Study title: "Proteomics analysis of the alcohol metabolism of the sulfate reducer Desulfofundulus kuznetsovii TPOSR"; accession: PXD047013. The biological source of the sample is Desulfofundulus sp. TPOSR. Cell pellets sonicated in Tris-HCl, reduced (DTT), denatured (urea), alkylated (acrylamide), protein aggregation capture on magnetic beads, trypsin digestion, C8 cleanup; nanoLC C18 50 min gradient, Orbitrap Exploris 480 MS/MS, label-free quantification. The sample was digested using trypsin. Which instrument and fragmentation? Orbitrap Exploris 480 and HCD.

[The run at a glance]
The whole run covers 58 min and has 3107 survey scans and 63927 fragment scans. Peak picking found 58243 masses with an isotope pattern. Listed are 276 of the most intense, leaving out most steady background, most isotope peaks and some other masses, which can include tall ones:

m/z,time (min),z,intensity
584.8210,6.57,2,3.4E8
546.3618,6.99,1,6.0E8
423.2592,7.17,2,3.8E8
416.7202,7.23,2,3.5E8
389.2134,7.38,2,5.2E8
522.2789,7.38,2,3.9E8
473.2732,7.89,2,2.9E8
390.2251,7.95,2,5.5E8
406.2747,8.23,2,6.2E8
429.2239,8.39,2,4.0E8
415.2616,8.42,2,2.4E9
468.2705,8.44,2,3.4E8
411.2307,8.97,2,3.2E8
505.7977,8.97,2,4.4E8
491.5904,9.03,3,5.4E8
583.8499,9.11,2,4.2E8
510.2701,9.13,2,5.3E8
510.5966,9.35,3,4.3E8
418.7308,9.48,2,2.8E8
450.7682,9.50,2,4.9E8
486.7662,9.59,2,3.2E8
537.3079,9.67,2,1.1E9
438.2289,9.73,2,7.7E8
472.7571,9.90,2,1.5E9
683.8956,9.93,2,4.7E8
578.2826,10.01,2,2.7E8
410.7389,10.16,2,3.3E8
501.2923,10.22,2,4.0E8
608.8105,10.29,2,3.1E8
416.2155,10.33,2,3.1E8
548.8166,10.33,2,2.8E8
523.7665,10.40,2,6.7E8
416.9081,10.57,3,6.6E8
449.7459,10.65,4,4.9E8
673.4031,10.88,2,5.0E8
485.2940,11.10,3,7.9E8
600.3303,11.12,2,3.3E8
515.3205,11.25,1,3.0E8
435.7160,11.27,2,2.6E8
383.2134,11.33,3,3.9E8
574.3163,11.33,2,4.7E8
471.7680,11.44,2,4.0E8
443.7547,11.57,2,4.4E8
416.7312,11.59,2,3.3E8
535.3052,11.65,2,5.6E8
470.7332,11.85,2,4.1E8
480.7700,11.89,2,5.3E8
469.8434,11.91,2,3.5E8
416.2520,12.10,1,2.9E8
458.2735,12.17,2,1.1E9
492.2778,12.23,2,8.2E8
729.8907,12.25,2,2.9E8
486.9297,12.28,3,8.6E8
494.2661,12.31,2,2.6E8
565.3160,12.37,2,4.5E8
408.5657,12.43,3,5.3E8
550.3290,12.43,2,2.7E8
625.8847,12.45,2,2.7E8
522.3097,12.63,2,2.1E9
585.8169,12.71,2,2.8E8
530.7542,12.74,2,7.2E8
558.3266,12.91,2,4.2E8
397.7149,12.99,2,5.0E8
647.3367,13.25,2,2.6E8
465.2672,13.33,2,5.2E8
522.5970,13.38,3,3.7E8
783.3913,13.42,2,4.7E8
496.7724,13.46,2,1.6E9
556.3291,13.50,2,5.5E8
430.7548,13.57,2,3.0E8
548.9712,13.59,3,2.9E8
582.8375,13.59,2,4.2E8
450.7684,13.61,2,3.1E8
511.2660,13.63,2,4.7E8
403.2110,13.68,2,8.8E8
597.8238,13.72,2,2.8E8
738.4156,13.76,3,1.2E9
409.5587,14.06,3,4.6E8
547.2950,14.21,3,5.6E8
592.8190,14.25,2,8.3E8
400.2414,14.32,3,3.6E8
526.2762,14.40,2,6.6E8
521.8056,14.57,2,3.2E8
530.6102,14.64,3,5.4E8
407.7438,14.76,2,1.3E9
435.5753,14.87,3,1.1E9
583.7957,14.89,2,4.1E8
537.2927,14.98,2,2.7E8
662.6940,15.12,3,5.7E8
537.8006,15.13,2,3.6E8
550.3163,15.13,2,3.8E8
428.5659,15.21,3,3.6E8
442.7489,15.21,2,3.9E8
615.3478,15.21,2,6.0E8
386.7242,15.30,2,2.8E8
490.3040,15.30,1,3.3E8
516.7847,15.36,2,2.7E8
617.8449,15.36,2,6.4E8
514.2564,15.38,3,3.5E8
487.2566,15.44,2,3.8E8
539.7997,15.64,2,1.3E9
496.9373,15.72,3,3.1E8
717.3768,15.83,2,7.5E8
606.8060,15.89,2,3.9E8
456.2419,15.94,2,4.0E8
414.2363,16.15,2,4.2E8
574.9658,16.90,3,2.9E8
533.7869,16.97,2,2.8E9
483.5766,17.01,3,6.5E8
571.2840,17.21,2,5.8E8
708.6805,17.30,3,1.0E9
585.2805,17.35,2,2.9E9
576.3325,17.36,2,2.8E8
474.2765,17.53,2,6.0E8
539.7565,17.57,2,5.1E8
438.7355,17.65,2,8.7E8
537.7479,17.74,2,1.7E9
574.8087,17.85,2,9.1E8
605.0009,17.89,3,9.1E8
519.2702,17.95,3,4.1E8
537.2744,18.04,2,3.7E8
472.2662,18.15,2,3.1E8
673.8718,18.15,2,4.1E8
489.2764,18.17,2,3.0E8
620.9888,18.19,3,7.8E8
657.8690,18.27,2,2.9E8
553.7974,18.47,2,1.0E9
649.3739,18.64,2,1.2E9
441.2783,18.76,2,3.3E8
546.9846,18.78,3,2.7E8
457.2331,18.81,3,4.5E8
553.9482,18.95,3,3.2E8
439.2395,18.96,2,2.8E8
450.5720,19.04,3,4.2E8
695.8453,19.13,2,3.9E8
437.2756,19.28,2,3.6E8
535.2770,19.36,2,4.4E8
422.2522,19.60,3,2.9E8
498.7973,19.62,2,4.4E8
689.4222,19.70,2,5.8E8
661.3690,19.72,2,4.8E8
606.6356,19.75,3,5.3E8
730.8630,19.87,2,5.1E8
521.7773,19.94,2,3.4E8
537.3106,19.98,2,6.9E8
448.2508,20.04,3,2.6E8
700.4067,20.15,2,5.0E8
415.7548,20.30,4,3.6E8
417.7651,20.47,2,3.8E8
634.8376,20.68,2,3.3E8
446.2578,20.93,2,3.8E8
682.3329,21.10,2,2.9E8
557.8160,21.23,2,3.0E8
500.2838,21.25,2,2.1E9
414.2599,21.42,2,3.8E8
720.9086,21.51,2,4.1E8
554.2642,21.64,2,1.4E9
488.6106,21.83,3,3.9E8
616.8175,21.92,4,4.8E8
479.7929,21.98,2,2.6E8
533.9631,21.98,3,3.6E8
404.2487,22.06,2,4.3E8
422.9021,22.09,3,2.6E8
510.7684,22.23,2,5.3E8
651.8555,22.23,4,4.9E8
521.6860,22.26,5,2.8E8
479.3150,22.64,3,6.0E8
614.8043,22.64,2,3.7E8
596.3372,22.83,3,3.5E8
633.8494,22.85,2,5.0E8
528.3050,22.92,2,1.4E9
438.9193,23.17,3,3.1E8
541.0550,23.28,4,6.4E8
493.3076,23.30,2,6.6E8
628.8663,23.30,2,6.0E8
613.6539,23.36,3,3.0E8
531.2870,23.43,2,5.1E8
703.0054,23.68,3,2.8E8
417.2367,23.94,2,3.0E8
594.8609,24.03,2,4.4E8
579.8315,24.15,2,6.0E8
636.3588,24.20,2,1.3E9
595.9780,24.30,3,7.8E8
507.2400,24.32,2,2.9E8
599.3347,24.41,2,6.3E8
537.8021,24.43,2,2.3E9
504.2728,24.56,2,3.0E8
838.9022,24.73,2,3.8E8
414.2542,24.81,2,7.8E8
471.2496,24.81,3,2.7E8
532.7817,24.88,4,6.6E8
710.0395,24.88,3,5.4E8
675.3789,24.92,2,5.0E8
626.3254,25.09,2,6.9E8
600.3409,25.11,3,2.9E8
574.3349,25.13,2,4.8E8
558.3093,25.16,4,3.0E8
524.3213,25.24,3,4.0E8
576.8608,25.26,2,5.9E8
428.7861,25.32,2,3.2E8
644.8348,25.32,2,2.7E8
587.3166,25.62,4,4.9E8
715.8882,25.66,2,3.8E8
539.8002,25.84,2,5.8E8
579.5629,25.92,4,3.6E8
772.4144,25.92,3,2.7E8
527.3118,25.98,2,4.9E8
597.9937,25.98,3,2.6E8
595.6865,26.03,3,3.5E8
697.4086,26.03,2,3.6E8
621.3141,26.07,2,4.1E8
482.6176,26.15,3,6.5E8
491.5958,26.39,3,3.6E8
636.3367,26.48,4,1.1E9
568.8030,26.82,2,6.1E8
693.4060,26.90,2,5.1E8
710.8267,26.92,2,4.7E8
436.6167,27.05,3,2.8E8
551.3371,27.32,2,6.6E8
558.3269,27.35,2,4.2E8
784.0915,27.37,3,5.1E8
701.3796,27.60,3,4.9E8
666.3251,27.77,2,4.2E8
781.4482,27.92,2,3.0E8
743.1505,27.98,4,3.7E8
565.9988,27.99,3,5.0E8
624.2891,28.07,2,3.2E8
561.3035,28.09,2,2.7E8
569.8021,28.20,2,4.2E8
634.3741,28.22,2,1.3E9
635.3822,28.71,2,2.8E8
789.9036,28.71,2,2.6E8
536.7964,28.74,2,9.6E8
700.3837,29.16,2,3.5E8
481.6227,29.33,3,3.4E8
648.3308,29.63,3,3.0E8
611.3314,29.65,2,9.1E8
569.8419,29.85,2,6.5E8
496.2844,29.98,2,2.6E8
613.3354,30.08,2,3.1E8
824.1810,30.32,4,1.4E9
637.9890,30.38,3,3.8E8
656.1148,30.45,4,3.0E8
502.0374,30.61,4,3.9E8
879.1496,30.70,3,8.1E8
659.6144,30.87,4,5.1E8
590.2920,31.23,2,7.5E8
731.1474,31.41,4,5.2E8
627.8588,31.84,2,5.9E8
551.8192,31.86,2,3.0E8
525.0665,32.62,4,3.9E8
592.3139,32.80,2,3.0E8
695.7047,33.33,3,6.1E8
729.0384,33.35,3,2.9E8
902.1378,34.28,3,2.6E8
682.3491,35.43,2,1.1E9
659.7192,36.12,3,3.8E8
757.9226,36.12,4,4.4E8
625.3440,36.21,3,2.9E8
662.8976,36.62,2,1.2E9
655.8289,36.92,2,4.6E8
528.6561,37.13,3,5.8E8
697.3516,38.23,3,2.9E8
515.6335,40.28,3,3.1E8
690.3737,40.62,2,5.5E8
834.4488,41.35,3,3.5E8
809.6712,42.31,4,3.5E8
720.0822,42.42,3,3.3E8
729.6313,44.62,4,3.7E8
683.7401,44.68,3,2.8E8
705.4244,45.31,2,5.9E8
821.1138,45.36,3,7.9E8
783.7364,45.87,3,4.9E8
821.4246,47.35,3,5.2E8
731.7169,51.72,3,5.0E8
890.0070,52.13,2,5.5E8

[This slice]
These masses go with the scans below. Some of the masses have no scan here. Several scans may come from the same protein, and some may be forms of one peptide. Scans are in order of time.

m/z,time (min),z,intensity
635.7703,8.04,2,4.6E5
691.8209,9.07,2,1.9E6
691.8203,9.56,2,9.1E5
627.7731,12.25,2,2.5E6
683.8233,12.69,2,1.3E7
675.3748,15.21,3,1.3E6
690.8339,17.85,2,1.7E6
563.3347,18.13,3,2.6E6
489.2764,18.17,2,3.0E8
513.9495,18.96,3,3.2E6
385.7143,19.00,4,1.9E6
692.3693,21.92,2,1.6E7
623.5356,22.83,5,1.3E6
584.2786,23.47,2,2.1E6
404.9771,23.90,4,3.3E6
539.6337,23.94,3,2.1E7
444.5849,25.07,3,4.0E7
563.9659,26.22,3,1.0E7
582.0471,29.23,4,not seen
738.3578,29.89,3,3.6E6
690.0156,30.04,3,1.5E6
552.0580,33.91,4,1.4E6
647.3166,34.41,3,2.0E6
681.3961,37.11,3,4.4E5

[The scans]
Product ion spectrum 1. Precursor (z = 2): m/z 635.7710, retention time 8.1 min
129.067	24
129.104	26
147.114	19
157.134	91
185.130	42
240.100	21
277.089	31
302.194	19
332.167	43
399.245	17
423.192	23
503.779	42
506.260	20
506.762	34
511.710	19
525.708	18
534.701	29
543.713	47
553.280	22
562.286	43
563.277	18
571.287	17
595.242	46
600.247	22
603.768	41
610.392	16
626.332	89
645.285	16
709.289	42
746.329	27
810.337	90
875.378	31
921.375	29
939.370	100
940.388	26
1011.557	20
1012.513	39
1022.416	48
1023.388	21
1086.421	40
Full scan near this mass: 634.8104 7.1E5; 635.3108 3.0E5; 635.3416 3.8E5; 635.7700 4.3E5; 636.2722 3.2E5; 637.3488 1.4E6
Labelled peaks:
m/z 147.114: y1
m/z 423.192: y3
m/z 595.242: y5
m/z 709.289: y6
m/z 810.337: y7
m/z 939.370: y8
m/z 1086.421: y9
m/z 543.713: y9++
m/z 600.247: y10++
m/z 185.130: b2
m/z 332.167: b3
m/z 129.104: y1-H2O
m/z 645.285: y6-CH4SO
m/z 875.378: y8-CH4SO
m/z 921.375: y8-H2O
m/z 1022.416: y9-CH4SO
m/z 511.710: y9-CH4SO++
m/z 534.701: y9-H2O++
m/z 157.134: a2
m/z 277.089: internal M[Oxidation]E
Proposed sequence: ALM[Oxidation]ETNGDM[Oxidation]EK
Confidence in the match: 99%
Other possibilities: -
From: Elongation factor Ts (tsf, A0A1M6B2X9, Desulfofundulus thermosubterraneus)

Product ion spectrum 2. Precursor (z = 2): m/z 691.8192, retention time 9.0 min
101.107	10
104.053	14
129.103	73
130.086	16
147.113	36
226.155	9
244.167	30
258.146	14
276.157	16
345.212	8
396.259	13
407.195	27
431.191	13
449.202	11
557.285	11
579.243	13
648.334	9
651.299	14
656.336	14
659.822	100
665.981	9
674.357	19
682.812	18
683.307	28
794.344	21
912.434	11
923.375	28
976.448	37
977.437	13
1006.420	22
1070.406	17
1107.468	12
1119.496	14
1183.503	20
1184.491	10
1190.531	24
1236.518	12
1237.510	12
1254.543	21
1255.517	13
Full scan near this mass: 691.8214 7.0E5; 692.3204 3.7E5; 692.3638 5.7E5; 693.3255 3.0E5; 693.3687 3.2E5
Labelled peaks:
m/z 147.113: y1
m/z 276.157: y2
m/z 407.195: y3
m/z 579.243: y5
m/z 794.344: y7
m/z 923.375: y8
m/z 1070.406: y9
m/z 1183.503: y10
m/z 1254.543: y11
m/z 976.448: b9
m/z 1107.468: b10
m/z 1236.518: b11
m/z 129.103: y1-H2O
m/z 130.086: y1-NH3
m/z 258.146: y2-H2O
m/z 1006.420: y9-CH4SO
m/z 1119.496: y10-CH4SO
m/z 1190.531: y11-CH4SO
m/z 1237.510: y11-NH3
m/z 396.259: b4-CH4SO
m/z 101.107: a1
m/z 659.822: p-CH4SO++
m/z 682.812: p-H2O++
m/z 683.307: p-NH3++
m/z 104.053: imm M
Proposed sequence: KALM[Oxidation]ETNGDMEK
Confidence in the match: 99%
Other possibilities: -
From: Elongation factor Ts (tsf, A0A1M6B2X9, Desulfofundulus thermosubterraneus)

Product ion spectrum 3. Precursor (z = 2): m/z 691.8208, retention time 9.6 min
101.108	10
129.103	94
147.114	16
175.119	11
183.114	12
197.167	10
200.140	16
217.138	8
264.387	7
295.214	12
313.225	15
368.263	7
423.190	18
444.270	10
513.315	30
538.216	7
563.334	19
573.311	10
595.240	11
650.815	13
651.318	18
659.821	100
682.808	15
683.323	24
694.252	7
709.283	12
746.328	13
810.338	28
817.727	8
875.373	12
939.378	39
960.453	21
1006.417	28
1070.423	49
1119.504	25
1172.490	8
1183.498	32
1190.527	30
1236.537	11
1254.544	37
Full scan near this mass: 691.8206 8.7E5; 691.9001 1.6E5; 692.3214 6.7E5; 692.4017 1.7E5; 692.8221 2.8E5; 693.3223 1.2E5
Same precursor as scan 2. A modification may sit on another residue here, which would move the fragments between the two sites. The peaks in common include scan 2's b11, y1, y9, y10 and y11.
Labelled peaks:
m/z 147.114: y1
m/z 423.190: y3
m/z 538.216: y4
m/z 595.240: y5
m/z 709.283: y6
m/z 810.338: y7
m/z 939.378: y8
m/z 1070.423: y9
m/z 1183.498: y10
m/z 1254.544: y11
m/z 200.140: b2
m/z 313.225: b3
m/z 444.270: b4
m/z 573.311: b5
m/z 960.453: b9
m/z 1236.537: b11
m/z 129.103: y1-H2O
m/z 1006.417: y9-CH4SO
m/z 1119.504: y10-CH4SO
m/z 183.114: b2-NH3
m/z 295.214: b3-H2O
m/z 101.108: a1
m/z 659.821: p-CH4SO++
m/z 682.808: p-H2O++
m/z 683.323: p-NH3++
Proposed sequence: KALMETNGDM[Oxidation]EK
Confidence in the match: 99%
Other possibilities: -
From: Elongation factor Ts (tsf, A0A1M6B2X9, Desulfofundulus thermosubterraneus)

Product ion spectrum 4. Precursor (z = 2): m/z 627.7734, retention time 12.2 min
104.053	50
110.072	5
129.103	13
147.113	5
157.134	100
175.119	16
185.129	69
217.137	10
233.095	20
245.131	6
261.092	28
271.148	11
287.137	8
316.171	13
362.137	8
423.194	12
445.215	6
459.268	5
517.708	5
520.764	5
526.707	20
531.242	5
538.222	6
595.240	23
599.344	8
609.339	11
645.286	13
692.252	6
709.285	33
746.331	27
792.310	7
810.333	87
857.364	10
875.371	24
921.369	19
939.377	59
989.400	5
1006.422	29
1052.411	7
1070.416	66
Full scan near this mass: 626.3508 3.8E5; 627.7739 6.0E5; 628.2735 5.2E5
Against scan 1, this peptide measures about 16.00 Da lighter. The peaks in common include that scan's b2, y1, y3, y5, y6, y7 and y8. Shifted by that mass: scan 1's b3 to 316.171, y9 to 1070.416.
Labelled peaks:
m/z 147.113: y1
m/z 423.194: y3
m/z 538.222: y4
m/z 595.240: y5
m/z 709.285: y6
m/z 810.333: y7
m/z 939.377: y8
m/z 1070.416: y9
m/z 185.129: b2
m/z 316.171: b3
m/z 445.215: b4
m/z 129.103: y1-H2O
m/z 531.242: y5-CH4SO
m/z 645.286: y6-CH4SO
m/z 692.252: y6-NH3
m/z 746.331: y7-CH4SO
m/z 875.371: y8-CH4SO
m/z 921.369: y8-H2O
m/z 1006.422: y9-CH4SO
m/z 1052.411: y9-H2O
m/z 526.707: y9-H2O++
m/z 157.134: a2
m/z 217.137: internal LM-CO
m/z 233.095: internal ME-CO
m/z 245.131: internal LM
m/z 261.092: internal ME
m/z 362.137: internal MET
m/z 104.053: imm M
Proposed sequence: ALMETNGDM[Oxidation]EK
Confidence in the match: 99%
Other possibilities: -
From: Elongation factor Ts (tsf, A0A1M6B2X9, Desulfofundulus thermosubterraneus)

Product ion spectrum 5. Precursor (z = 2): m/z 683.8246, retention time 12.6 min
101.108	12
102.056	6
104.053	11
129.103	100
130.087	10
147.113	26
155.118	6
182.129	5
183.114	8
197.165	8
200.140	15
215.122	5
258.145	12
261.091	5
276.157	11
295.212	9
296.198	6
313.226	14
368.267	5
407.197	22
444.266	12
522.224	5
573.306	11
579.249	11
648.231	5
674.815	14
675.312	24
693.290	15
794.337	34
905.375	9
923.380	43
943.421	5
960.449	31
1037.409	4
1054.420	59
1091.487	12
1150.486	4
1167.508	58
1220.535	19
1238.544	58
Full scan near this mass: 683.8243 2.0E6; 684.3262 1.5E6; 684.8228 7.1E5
Against scan 2, this peptide measures about 15.99 Da lighter. Shared peaks include scan 2's y1, y2, y3, y5, y7 and y8. Moved by the same mass: scan 2's b9 to 960.449, b10 to 1091.487, b11 to 1220.535, y9 to 1054.420, y10 to 1167.508.
Labelled peaks:
m/z 147.113: y1
m/z 276.157: y2
m/z 407.197: y3
m/z 522.224: y4
m/z 579.249: y5
m/z 693.290: y6
m/z 794.337: y7
m/z 923.380: y8
m/z 1054.420: y9
m/z 1167.508: y10
m/z 1238.544: y11
m/z 200.140: b2
m/z 313.226: b3
m/z 444.266: b4
m/z 573.306: b5
m/z 960.449: b9
m/z 1091.487: b10
m/z 1220.535: b11
m/z 129.103: y1-H2O
m/z 130.087: y1-NH3
m/z 258.145: y2-H2O
m/z 905.375: y8-H2O
m/z 1150.486: y10-NH3
m/z 182.129: b2-H2O
m/z 183.114: b2-NH3
m/z 295.212: b3-H2O
m/z 296.198: b3-NH3
m/z 943.421: b9-NH3
m/z 101.108: a1
m/z 674.815: p-H2O++
m/z 675.312: p-NH3++
m/z 261.091: internal ME
m/z 102.056: imm E
m/z 104.053: imm M
Proposed sequence: KALMETNGDMEK
Confidence in the match: 99%
Other possibilities: -
From: Elongation factor Ts (tsf, A0A1M6B2X9, Desulfofundulus thermosubterraneus)

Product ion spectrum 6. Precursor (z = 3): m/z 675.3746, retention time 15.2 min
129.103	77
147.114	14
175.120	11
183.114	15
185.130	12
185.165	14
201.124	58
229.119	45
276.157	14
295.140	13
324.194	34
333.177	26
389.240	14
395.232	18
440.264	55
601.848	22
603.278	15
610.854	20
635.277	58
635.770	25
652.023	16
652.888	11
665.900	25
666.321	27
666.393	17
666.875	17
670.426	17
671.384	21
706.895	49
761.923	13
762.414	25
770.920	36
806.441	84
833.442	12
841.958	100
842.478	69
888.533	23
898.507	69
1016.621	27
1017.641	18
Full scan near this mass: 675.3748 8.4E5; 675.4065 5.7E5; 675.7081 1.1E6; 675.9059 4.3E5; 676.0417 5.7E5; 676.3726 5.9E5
Labelled peaks:
m/z 147.114: y1
m/z 276.157: y2
m/z 389.240: y3
m/z 671.384: y12++
m/z 706.895: y13++
m/z 770.920: y14++
m/z 806.441: y15++
m/z 841.958: y16++
m/z 898.507: y17++
m/z 229.119: b2
m/z 129.103: y1-H2O
m/z 761.923: y14-H2O++
m/z 762.414: y14-NH3++
m/z 833.442: y16-NH3++
m/z 324.194: b3-H2O
m/z 395.232: b4-H2O
m/z 201.124: a2
m/z 185.130: internal LA
Proposed sequence: EVLAAQAANEGKPEKVIEK
Confidence in the match: 99%
Other possibilities: -
From: Elongation factor Ts (tsf, A0A1M6B2X9, Desulfofundulus thermosubterraneus)

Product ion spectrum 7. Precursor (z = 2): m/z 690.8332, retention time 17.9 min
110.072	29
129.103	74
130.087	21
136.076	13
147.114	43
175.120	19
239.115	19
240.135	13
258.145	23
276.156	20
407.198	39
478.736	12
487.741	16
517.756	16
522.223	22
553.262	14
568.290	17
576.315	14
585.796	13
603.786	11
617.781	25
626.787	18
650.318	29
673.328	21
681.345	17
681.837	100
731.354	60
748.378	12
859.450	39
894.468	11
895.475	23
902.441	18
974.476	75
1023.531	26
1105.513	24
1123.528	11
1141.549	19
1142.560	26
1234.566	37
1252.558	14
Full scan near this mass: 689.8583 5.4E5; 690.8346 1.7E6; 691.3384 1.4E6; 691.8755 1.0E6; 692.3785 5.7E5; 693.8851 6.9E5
Labelled peaks:
m/z 147.114: y1
m/z 276.156: y2
m/z 407.198: y3
m/z 1252.558: y11
m/z 626.787: y11++
m/z 974.476: b9
m/z 487.741: b9++
m/z 1105.513: b10
m/z 553.262: b10++
m/z 1234.566: b11
m/z 617.781: b11++
m/z 129.103: y1-H2O
m/z 130.087: y1-NH3
m/z 258.145: y2-H2O
m/z 478.736: b9-H2O++
m/z 681.837: p-H2O++
Proposed sequence: KALMETNGD[Methyl]MEK
Confidence in the match: 20%
Other possibilities: KALME[Methyl]TNGDMEK [15%]
From: Elongation factor Ts (tsf, A0A1M6B2X9, Desulfofundulus thermosubterraneus), if the peptide is right

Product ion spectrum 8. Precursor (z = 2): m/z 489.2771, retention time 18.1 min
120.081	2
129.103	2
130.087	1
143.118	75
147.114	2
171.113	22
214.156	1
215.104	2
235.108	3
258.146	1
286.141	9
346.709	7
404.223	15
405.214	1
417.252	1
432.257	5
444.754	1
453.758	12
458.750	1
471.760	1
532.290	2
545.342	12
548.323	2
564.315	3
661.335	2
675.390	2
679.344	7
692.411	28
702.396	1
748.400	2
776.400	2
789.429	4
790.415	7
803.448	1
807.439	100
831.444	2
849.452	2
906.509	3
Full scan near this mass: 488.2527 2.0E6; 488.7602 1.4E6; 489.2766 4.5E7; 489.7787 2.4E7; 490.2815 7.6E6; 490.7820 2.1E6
Labelled peaks:
m/z 147.114: y1
m/z 432.257: y3
m/z 545.342: y4
m/z 692.411: y5
m/z 346.709: y5++
m/z 807.439: y6
m/z 404.223: y6++
m/z 906.509: y7
m/z 453.758: y7++
m/z 171.113: b2
m/z 286.141: b3
m/z 702.396: b6
m/z 831.444: b7
m/z 129.103: y1-H2O
m/z 130.087: y1-NH3
m/z 675.390: y5-NH3
m/z 789.429: y6-H2O
m/z 790.415: y6-NH3
m/z 444.754: y7-H2O++
m/z 143.118: a2
m/z 258.146: a3
m/z 803.448: a7
m/z 215.104: internal VD
m/z 532.290: internal DFLR
m/z 120.081: imm F
Proposed sequence: AVDFLREK
Confidence in the match: 99%
Other possibilities: -
From: Elongation factor Ts (tsf, A0A1M6B2X9, Desulfofundulus thermosubterraneus)

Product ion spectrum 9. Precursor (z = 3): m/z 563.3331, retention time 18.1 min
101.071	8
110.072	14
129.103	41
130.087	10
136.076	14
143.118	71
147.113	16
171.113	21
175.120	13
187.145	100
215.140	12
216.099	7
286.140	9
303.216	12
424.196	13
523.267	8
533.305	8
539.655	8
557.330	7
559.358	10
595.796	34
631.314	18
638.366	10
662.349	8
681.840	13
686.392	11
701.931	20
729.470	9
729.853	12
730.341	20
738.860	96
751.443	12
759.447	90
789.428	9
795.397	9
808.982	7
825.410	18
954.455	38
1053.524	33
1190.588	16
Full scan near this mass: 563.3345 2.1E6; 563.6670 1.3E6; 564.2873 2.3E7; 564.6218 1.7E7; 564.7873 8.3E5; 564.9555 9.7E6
Relative to scan 8, this peptide measures about 710.44 Da heavier. Shared peaks include that scan's b2, b3 and y1. Moved by the same mass, divided by the ion's charge: scan 8's y5++ to 701.931 (y13++ here), y6++ to 759.447 (y14++ here), y7++ to 808.982 (y15++ here).
Labelled peaks:
m/z 147.113: y1
m/z 559.358: y6
m/z 729.470: y8
m/z 701.931: y13++
m/z 759.447: y14++
m/z 808.982: y15++
m/z 539.655: y15+++
m/z 171.113: b2
m/z 286.140: b3
m/z 129.103: y1-H2O
m/z 130.087: y1-NH3
m/z 143.118: a2
m/z 557.330: p-H2O+++
Proposed sequence: AVDFLREKGLAAAAKK
Confidence in the match: 90%
Other possibilities: -
From: Elongation factor Ts (tsf, A0A1M6B2X9, Desulfofundulus thermosubterraneus)

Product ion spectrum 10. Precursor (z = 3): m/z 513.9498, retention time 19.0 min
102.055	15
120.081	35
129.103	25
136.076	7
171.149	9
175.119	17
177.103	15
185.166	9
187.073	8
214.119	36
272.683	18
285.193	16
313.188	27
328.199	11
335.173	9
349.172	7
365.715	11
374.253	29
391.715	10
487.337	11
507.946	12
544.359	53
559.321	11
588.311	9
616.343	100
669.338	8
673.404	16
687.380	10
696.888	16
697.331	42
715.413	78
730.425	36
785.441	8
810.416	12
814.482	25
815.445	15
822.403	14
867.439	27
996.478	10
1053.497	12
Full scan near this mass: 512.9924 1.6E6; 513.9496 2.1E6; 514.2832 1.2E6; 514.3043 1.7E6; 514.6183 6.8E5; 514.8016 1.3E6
Labelled peaks:
m/z 175.119: y1
m/z 374.253: y3
m/z 487.337: y4
m/z 544.359: y5
m/z 272.683: y5++
m/z 673.404: y6
m/z 730.425: y7
m/z 365.715: y7++
m/z 696.888: y12++
m/z 697.331: b5
m/z 349.172: b5++
m/z 810.416: b6
m/z 867.439: b7
m/z 996.478: b8
m/z 1053.497: b9
m/z 328.199: y6-H2O++
m/z 669.338: a5
m/z 507.946: p-H2O+++
m/z 187.073: internal GE
m/z 102.055: imm E
m/z 120.081: imm F
m/z 136.076: imm Y
Proposed sequence: FTRYELGEGLAKR
Confidence in the match: 99%
Other possibilities: -
From: Elongation factor Ts (tsf, A0A1M6B2X9, Desulfofundulus thermosubterraneus)
Probable co-eluting peptide: GGVVVGAEIAR, charge 2, m/z 514.30; its peaks: b3 214.119, b4 313.188, y5 559.321, y6 616.343, y7 715.413, y8 814.482

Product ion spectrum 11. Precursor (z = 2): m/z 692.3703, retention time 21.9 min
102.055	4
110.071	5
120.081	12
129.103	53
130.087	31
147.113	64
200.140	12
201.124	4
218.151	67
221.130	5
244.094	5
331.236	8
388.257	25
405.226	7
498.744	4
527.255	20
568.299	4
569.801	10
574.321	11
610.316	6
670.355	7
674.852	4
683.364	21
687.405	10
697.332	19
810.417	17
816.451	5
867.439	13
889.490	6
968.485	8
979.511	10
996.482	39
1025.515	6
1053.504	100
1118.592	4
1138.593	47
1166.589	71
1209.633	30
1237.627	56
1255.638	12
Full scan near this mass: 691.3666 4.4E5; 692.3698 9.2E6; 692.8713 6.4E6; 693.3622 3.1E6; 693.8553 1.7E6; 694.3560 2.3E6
Against scan 10, this peptide measures about 156.10 Da lighter. The peaks in common include scan 10's b5, b6, b7, b8 and b9. Moved by the same mass: that scan's y3 to 218.151 (y2 here), y4 to 331.236 (y3 here), y5 to 388.257 (y4 here), y7 to 574.321 (y6 here).
Labelled peaks:
m/z 147.113: y1
m/z 218.151: y2
m/z 331.236: y3
m/z 388.257: y4
m/z 574.321: y6
m/z 687.405: y7
m/z 816.451: y8
m/z 979.511: y9
m/z 405.226: b3
m/z 697.332: b5
m/z 810.417: b6
m/z 867.439: b7
m/z 996.482: b8
m/z 498.744: b8++
m/z 1053.504: b9
m/z 527.255: b9++
m/z 1166.589: b10
m/z 1237.627: b11
m/z 129.103: y1-H2O
m/z 130.087: y1-NH3
m/z 200.140: y2-H2O
m/z 201.124: y2-NH3
m/z 1118.592: y10-NH3
m/z 610.316: b11-H2O++
m/z 221.130: a2
m/z 968.485: a8
m/z 1025.515: a9
m/z 1138.593: a10
m/z 1209.633: a11
m/z 683.364: p-H2O++
m/z 244.094: internal GEG
m/z 102.055: imm E
m/z 120.081: imm F
Proposed sequence: FTRYELGEGLAK
Confidence in the match: 99%
Other possibilities: -
From: Elongation factor Ts (tsf, A0A1M6B2X9, Desulfofundulus thermosubterraneus)

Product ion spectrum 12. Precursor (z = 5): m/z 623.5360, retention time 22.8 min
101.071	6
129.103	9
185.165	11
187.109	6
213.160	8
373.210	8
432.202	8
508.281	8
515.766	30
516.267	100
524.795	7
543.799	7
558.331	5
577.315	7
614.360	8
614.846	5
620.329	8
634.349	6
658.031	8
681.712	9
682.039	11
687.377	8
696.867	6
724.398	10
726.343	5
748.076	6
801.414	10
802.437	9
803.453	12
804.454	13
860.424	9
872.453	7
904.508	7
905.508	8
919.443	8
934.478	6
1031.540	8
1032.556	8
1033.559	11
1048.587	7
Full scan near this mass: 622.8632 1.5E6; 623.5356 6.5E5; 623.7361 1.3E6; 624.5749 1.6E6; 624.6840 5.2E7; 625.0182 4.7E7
Labelled peaks:
m/z 373.210: y3
m/z 187.109: y3++
m/z 558.331: y5
m/z 687.377: y6
m/z 801.414: y7
m/z 872.453: y8
m/z 726.343: b6
m/z 432.202: b7++
m/z 634.349: b16+++
m/z 658.031: b17+++
m/z 681.712: b18+++
m/z 724.398: b19+++
m/z 748.076: b20+++
m/z 129.103: y1-H2O
m/z 101.071: imm Q
Proposed sequence: REDVPEHVIAREKEVLAAQAANEGKPEK
Confidence in the match: 90%
Other possibilities: -
From: Elongation factor Ts (tsf, A0A1M6B2X9, Desulfofundulus thermosubterraneus)

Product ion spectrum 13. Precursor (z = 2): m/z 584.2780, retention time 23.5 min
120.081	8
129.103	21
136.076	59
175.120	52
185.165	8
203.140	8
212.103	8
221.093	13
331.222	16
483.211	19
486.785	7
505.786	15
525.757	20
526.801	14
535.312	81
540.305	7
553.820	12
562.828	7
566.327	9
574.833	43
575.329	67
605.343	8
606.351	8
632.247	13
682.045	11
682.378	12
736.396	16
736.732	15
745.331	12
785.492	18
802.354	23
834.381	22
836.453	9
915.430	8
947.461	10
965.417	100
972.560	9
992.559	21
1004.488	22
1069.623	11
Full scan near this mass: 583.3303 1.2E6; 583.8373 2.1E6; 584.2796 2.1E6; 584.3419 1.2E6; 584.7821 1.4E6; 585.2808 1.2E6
Labelled peaks:
m/z 203.140: y2
m/z 834.381: y7
m/z 947.461: y8
m/z 1004.488: y9
m/z 221.093: b2
m/z 965.417: b8
m/z 483.211: b8++
m/z 136.076: imm Y
Proposed sequence: YGIMRNDDLA
Confidence in the match: 90%
Other possibilities: -
From: Transcription attenuation protein MtrB (SAMN02745219_02803, A0A1M6K702, Desulfofundulus thermosubterraneus)

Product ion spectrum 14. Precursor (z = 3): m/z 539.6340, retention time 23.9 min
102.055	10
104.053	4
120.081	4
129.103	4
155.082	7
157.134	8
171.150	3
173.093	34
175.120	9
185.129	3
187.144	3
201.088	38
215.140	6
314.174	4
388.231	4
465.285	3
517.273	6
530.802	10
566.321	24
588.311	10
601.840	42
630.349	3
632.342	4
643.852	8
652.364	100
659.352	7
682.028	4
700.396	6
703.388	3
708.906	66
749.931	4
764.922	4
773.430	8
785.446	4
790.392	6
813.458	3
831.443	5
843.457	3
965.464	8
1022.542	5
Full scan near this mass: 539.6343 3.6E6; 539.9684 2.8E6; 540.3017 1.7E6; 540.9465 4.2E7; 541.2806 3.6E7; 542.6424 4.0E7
Labelled peaks:
m/z 175.120: y1
m/z 465.285: y7++
m/z 530.802: y8++
m/z 566.321: y9++
m/z 601.840: y10++
m/z 652.364: y11++
m/z 708.906: y12++
m/z 773.430: y13++
m/z 201.088: b2
m/z 314.174: b3
m/z 813.458: y6-NH3
m/z 643.852: y11-NH3++
m/z 700.396: y12-NH3++
m/z 764.922: y13-NH3++
m/z 173.093: a2
m/z 187.144: internal IT-CO
m/z 215.140: internal IT
m/z 102.055: imm E
m/z 104.053: imm M
Proposed sequence: AEITAAMVKELRER
Confidence in the match: 99%
Other possibilities: -
From: Elongation factor Ts (tsf, A0A1M6B2X9, Desulfofundulus thermosubterraneus)

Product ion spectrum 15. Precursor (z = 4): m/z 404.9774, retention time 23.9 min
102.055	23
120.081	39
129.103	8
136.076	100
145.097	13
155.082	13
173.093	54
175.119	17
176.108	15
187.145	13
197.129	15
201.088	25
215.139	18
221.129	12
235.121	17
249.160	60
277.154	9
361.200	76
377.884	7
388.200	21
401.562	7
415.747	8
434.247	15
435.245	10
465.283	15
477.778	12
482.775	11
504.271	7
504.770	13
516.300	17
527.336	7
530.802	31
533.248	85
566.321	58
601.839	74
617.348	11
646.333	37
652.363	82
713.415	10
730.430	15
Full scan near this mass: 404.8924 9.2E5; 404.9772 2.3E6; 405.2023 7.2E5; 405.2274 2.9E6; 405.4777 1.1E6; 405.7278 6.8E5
Same neutral mass as scan 14, at another charge and at about the same time. Shared peaks include scan 14's b2, y1, y7++, y8++, y9++, y10++ and y11++.
Labelled peaks:
m/z 175.119: y1
m/z 415.747: y6++
m/z 465.283: y7++
m/z 530.802: y8++
m/z 566.321: y9++
m/z 377.884: y9+++
m/z 601.839: y10++
m/z 401.562: y10+++
m/z 652.363: y11++
m/z 435.245: y11+++
m/z 201.088: b2
m/z 173.093: a2
m/z 102.055: imm E
Proposed sequence: AEITAAMVKELRER
Confidence in the match: 99%
Other possibilities: -
From: Elongation factor Ts (tsf, A0A1M6B2X9, Desulfofundulus thermosubterraneus)

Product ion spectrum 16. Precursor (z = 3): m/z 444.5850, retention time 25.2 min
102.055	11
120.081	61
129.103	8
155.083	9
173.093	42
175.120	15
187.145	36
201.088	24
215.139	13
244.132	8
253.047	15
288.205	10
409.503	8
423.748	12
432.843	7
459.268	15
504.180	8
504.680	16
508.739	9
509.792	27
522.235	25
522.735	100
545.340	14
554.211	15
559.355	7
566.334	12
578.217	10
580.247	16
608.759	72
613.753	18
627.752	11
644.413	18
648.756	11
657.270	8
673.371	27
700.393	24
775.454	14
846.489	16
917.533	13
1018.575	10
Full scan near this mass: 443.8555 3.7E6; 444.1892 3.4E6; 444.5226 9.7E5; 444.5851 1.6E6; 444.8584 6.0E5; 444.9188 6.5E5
Against scan 14, the neutral mass is about 285.15 Da lighter. The peaks in common include that scan's b2 and y1. Shifted by that mass, divided by the ion's charge: scan 14's y9++ to 423.748 (y7++ here), y10++ to 459.268 (y8++ here), y11++ to 509.792 (y9++ here), y12++ to 566.334 (y10++ here).
Labelled peaks:
m/z 175.120: y1
m/z 288.205: y2
m/z 545.340: y4
m/z 644.413: y5
m/z 775.454: y6
m/z 846.489: y7
m/z 423.748: y7++
m/z 917.533: y8
m/z 459.268: y8++
m/z 1018.575: y9
m/z 509.792: y9++
m/z 566.334: y10++
m/z 201.088: b2
m/z 173.093: a2
m/z 244.132: internal TAA
m/z 102.055: imm E
Proposed sequence: AEITAAMVKELR
Confidence in the match: 99%
Other possibilities: -
From: Elongation factor Ts (tsf, A0A1M6B2X9, Desulfofundulus thermosubterraneus)

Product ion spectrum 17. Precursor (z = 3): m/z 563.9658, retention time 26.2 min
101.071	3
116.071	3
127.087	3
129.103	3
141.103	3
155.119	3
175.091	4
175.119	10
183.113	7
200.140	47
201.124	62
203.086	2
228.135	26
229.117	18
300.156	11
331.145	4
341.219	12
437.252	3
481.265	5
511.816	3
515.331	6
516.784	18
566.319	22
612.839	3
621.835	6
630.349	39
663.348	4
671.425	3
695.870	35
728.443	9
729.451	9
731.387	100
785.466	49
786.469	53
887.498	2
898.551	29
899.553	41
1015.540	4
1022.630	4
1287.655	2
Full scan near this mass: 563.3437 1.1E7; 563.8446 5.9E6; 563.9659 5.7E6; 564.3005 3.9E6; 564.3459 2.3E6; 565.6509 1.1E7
Labelled peaks:
m/z 175.119: y1
m/z 437.252: y3
m/z 663.348: y5
m/z 481.265: y8++
m/z 516.784: y9++
m/z 566.319: y10++
m/z 630.349: y11++
m/z 695.870: y12++
m/z 731.387: y13++
m/z 229.117: b2
m/z 300.156: b3
m/z 1015.540: y9-NH3
m/z 621.835: y11-NH3++
m/z 201.124: a2
m/z 175.091: internal AM-CO
m/z 200.140: internal QV-CO
m/z 203.086: internal AM
m/z 228.135: internal QV
m/z 331.145: internal AMQ
m/z 101.071: imm Q
Proposed sequence: DIAMQVAAARPEYVR
Confidence in the match: 99%
Other possibilities: -
From: Elongation factor Ts (tsf, A0A1M6B2X9, Desulfofundulus thermosubterraneus)

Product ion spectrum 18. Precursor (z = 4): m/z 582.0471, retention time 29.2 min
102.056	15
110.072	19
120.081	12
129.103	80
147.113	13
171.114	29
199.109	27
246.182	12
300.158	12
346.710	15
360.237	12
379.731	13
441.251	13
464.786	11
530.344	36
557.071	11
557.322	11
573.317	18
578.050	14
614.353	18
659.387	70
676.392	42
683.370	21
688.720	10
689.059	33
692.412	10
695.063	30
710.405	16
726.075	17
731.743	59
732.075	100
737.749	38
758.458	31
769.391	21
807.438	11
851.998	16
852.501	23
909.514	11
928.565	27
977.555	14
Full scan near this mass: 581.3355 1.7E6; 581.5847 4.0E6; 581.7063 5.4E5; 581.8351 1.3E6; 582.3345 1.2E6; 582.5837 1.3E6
Relative to scan 8, this peptide measures about 1347.62 Da heavier. Shared peaks include that scan's y1, y5, y5++ and y6.
Labelled peaks:
m/z 147.113: y1
m/z 692.412: y5
m/z 346.710: y5++
m/z 807.438: y6
m/z 977.555: y8
m/z 683.370: y11++
m/z 769.391: y13++
m/z 129.103: y1-H2O
m/z 102.056: imm E
m/z 120.081: imm F
Proposed sequence: KALMETNGDMEKAVDFLREK
Confidence in the match: 90%
Other possibilities: -
From: Elongation factor Ts (tsf, A0A1M6B2X9, Desulfofundulus thermosubterraneus)

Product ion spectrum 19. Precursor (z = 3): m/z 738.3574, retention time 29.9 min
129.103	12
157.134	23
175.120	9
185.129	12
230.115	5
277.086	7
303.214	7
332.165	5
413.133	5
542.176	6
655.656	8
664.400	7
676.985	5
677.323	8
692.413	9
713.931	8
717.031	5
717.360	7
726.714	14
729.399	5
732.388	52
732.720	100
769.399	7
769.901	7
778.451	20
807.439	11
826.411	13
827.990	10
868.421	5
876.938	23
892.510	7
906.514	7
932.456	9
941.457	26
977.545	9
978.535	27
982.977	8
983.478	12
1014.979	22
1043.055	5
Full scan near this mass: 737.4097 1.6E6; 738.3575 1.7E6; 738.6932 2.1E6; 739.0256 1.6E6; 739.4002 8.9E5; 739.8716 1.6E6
Compared with scan 1, this peptide measures about 942.52 Da heavier. The peaks in common include that scan's b2 and b3. Moved by the same mass, divided by the ion's charge: scan 1's y9++ to 1014.979 (y17++ here).
Labelled peaks:
m/z 692.413: y5
m/z 807.439: y6
m/z 906.514: y7
m/z 977.545: y8
m/z 826.411: y14++
m/z 876.938: y15++
m/z 941.457: y16++
m/z 1014.979: y17++
m/z 676.985: y17+++
m/z 185.129: b2
m/z 332.165: b3
m/z 129.103: y1-H2O
m/z 868.421: y15-NH3++
m/z 932.456: y16-H2O++
m/z 982.977: y17-CH4SO++
m/z 157.134: a2
m/z 717.031: p-CH4SO+++
m/z 677.323: y17+++ M+1
m/z 717.360: p-CH4SO+++ M+1
m/z 983.478: y17-CH4SO++ M+1
Proposed sequence: ALM[Oxidation]ETNGDMEKAVDFLREK
Confidence in the match: 99%
Other possibilities: -
From: Elongation factor Ts (tsf, A0A1M6B2X9, Desulfofundulus thermosubterraneus)

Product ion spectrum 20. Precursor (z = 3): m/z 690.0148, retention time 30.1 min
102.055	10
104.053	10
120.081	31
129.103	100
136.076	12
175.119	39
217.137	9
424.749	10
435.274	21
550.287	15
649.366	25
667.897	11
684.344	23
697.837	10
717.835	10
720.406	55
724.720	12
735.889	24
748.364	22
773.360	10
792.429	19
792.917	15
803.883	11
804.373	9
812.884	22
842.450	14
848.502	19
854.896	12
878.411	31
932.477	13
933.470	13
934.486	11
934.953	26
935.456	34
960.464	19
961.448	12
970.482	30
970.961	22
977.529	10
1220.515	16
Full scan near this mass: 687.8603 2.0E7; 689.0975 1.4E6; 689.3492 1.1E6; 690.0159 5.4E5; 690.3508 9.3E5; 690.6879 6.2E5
Relative to scan 5, this peptide measures about 701.39 Da heavier. Recurring here: that scan's b9 and b11. Moved by the same mass: scan 5's y1 to 848.502 (y7 here), y2 to 977.529 (y8 here).
Labelled peaks:
m/z 175.119: y1
m/z 435.274: y3
m/z 649.366: y5
m/z 720.406: y6
m/z 848.502: y7
m/z 424.749: y7++
m/z 977.529: y8
m/z 697.837: y12++
m/z 748.364: y13++
m/z 812.884: y14++
m/z 878.411: y15++
m/z 934.953: y16++
m/z 970.482: y17++
m/z 960.464: b9
m/z 1220.515: b11
m/z 803.883: y14-H2O++
m/z 804.373: y14-NH3++
m/z 961.448: y17-H2O++
m/z 684.344: p-NH3+++
m/z 102.055: imm E
m/z 104.053: imm M
m/z 120.081: imm F
m/z 935.456: y16++ M+1
Proposed sequence: KALMETNGDMEKAVDFLR
Confidence in the match: 99%
Other possibilities: -
From: Elongation factor Ts (tsf, A0A1M6B2X9, Desulfofundulus thermosubterraneus)

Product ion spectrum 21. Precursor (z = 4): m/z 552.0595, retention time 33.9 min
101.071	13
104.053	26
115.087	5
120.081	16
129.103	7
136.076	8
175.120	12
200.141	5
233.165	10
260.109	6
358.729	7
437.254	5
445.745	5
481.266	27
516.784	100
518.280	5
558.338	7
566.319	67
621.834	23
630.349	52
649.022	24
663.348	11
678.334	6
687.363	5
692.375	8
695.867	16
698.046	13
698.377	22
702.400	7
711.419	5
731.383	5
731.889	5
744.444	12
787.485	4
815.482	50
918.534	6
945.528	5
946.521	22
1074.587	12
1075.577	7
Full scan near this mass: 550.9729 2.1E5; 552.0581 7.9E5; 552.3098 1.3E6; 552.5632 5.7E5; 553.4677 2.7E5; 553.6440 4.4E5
Against scan 17, this peptide measures about 515.33 Da heavier. Shared peaks include scan 17's y3, y5, y8++, y9++, y10++, y11++, y12++ and y13++. Shifted by that mass: scan 17's b2 to 744.444 (b6 here), b3 to 815.482 (b7 here).
Labelled peaks:
m/z 175.120: y1
m/z 437.254: y3
m/z 663.348: y5
m/z 445.745: y7++
m/z 481.266: y8++
m/z 516.784: y9++
m/z 566.319: y10++
m/z 630.349: y11++
m/z 695.867: y12++
m/z 731.383: y13++
m/z 649.022: y17+++
m/z 698.046: y18+++
m/z 744.444: b6
m/z 815.482: b7
m/z 946.521: b8
m/z 1074.587: b9
m/z 621.834: y11-NH3++
m/z 687.363: y12-NH3++
m/z 233.165: a2
m/z 787.485: a7
m/z 260.109: internal MQ
m/z 101.071: imm Q
m/z 104.053: imm M
m/z 120.081: imm F
m/z 136.076: imm Y
m/z 698.377: y18+++ M+1
m/z 731.889: y13++ M+1
Proposed sequence: LFVRDIAMQVAAARPEYVR
Confidence in the match: 99%
Other possibilities: -
From: Elongation factor Ts (tsf, A0A1M6B2X9, Desulfofundulus thermosubterraneus)

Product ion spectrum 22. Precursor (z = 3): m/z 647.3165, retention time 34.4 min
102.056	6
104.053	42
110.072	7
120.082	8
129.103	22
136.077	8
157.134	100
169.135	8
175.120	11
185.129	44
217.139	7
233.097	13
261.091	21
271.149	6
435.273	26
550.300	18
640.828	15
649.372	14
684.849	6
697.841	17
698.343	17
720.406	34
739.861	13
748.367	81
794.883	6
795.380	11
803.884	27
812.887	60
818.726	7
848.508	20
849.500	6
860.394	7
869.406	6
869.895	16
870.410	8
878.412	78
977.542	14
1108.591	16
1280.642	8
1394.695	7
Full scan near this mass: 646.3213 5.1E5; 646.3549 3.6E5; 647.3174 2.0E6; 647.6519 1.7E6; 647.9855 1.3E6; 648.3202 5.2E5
Against scan 20, this peptide measures about 128.09 Da lighter. Recurring here: scan 20's y5, y6, y7, y8, y12++, y13++, y14++ and y15++.
Labelled peaks:
m/z 175.120: y1
m/z 435.273: y3
m/z 550.300: y4
m/z 649.372: y5
m/z 720.406: y6
m/z 848.508: y7
m/z 977.542: y8
m/z 1108.591: y9
m/z 1280.642: y11
m/z 640.828: y11++
m/z 1394.695: y12
m/z 697.841: y12++
m/z 748.367: y13++
m/z 812.887: y14++
m/z 878.412: y15++
m/z 185.129: b2
m/z 739.861: y13-NH3++
m/z 803.884: y14-H2O++
m/z 869.406: y15-H2O++
m/z 869.895: y15-NH3++
m/z 157.134: a2
m/z 233.097: internal ME-CO
m/z 261.091: internal ME
m/z 102.056: imm E
m/z 104.053: imm M
m/z 120.082: imm F
m/z 698.343: y12++ M+1
Proposed sequence: ALMETNGDMEKAVDFLR
Confidence in the match: 99%
Other possibilities: -
From: Elongation factor Ts (tsf, A0A1M6B2X9, Desulfofundulus thermosubterraneus)

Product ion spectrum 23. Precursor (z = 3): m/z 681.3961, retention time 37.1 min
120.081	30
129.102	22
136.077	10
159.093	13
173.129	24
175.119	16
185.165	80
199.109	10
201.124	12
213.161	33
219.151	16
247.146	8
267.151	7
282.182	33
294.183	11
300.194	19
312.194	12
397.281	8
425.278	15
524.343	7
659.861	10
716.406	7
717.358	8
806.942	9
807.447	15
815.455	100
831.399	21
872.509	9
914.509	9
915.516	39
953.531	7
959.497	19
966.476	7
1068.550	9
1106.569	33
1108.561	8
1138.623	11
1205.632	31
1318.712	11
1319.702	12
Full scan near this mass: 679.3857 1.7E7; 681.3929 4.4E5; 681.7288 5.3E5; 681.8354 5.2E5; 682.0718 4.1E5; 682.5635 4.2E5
Labelled peaks: none made
Proposed sequence: no confident match

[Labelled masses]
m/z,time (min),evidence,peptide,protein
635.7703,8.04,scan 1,ALM[Oxidation]ETNGDM[Oxidation]EK,tsf
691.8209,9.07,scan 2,KALM[Oxidation]ETNGDMEK,tsf
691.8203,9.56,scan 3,KALMETNGDM[Oxidation]EK,tsf
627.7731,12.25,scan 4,ALMETNGDM[Oxidation]EK,tsf
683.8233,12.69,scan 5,KALMETNGDMEK,tsf
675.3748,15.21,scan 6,EVLAAQAANEGKPEKVIEK,tsf
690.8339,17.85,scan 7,KALMETNGD[Methyl]MEK (only a guess),"tsf, if the peptide is right"
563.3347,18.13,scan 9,AVDFLREKGLAAAAKK,tsf
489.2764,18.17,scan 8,AVDFLREK,tsf
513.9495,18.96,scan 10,FTRYELGEGLAKR,tsf
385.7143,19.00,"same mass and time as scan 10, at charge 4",FTRYELGEGLAKR,tsf
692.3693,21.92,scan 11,FTRYELGEGLAK,tsf
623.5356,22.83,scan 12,REDVPEHVIAREKEVLAAQAANEGKPEK,tsf
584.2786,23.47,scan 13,YGIMRNDDLA,Transcription attenuation protein MtrB (A0A1M6K702)
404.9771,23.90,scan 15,AEITAAMVKELRER,tsf
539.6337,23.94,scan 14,AEITAAMVKELRER,tsf
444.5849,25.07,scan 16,AEITAAMVKELR,tsf
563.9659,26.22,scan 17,DIAMQVAAARPEYVR,tsf
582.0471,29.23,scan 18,KALMETNGDMEKAVDFLREK,tsf
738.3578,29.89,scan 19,ALM[Oxidation]ETNGDMEKAVDFLREK,tsf
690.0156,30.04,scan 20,KALMETNGDMEKAVDFLR,tsf
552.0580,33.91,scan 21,LFVRDIAMQVAAARPEYVR,tsf
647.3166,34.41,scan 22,ALMETNGDMEKAVDFLR,tsf
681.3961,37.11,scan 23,unknown,-

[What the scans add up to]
- Scans 1, 2, 3, 4, 5, 6, 8, 9, 10, 11, 12, 14, 15, 16, 17, 18, 19, 20, 21 and 22: 16 peptides of Elongation factor Ts (tsf, A0A1M6B2X9, Desulfofundulus thermosubterraneus). These scans cover residues 2-15, 25-52, 93-143 and 191-203 of its 217 residues. Scan 7 may belong here too.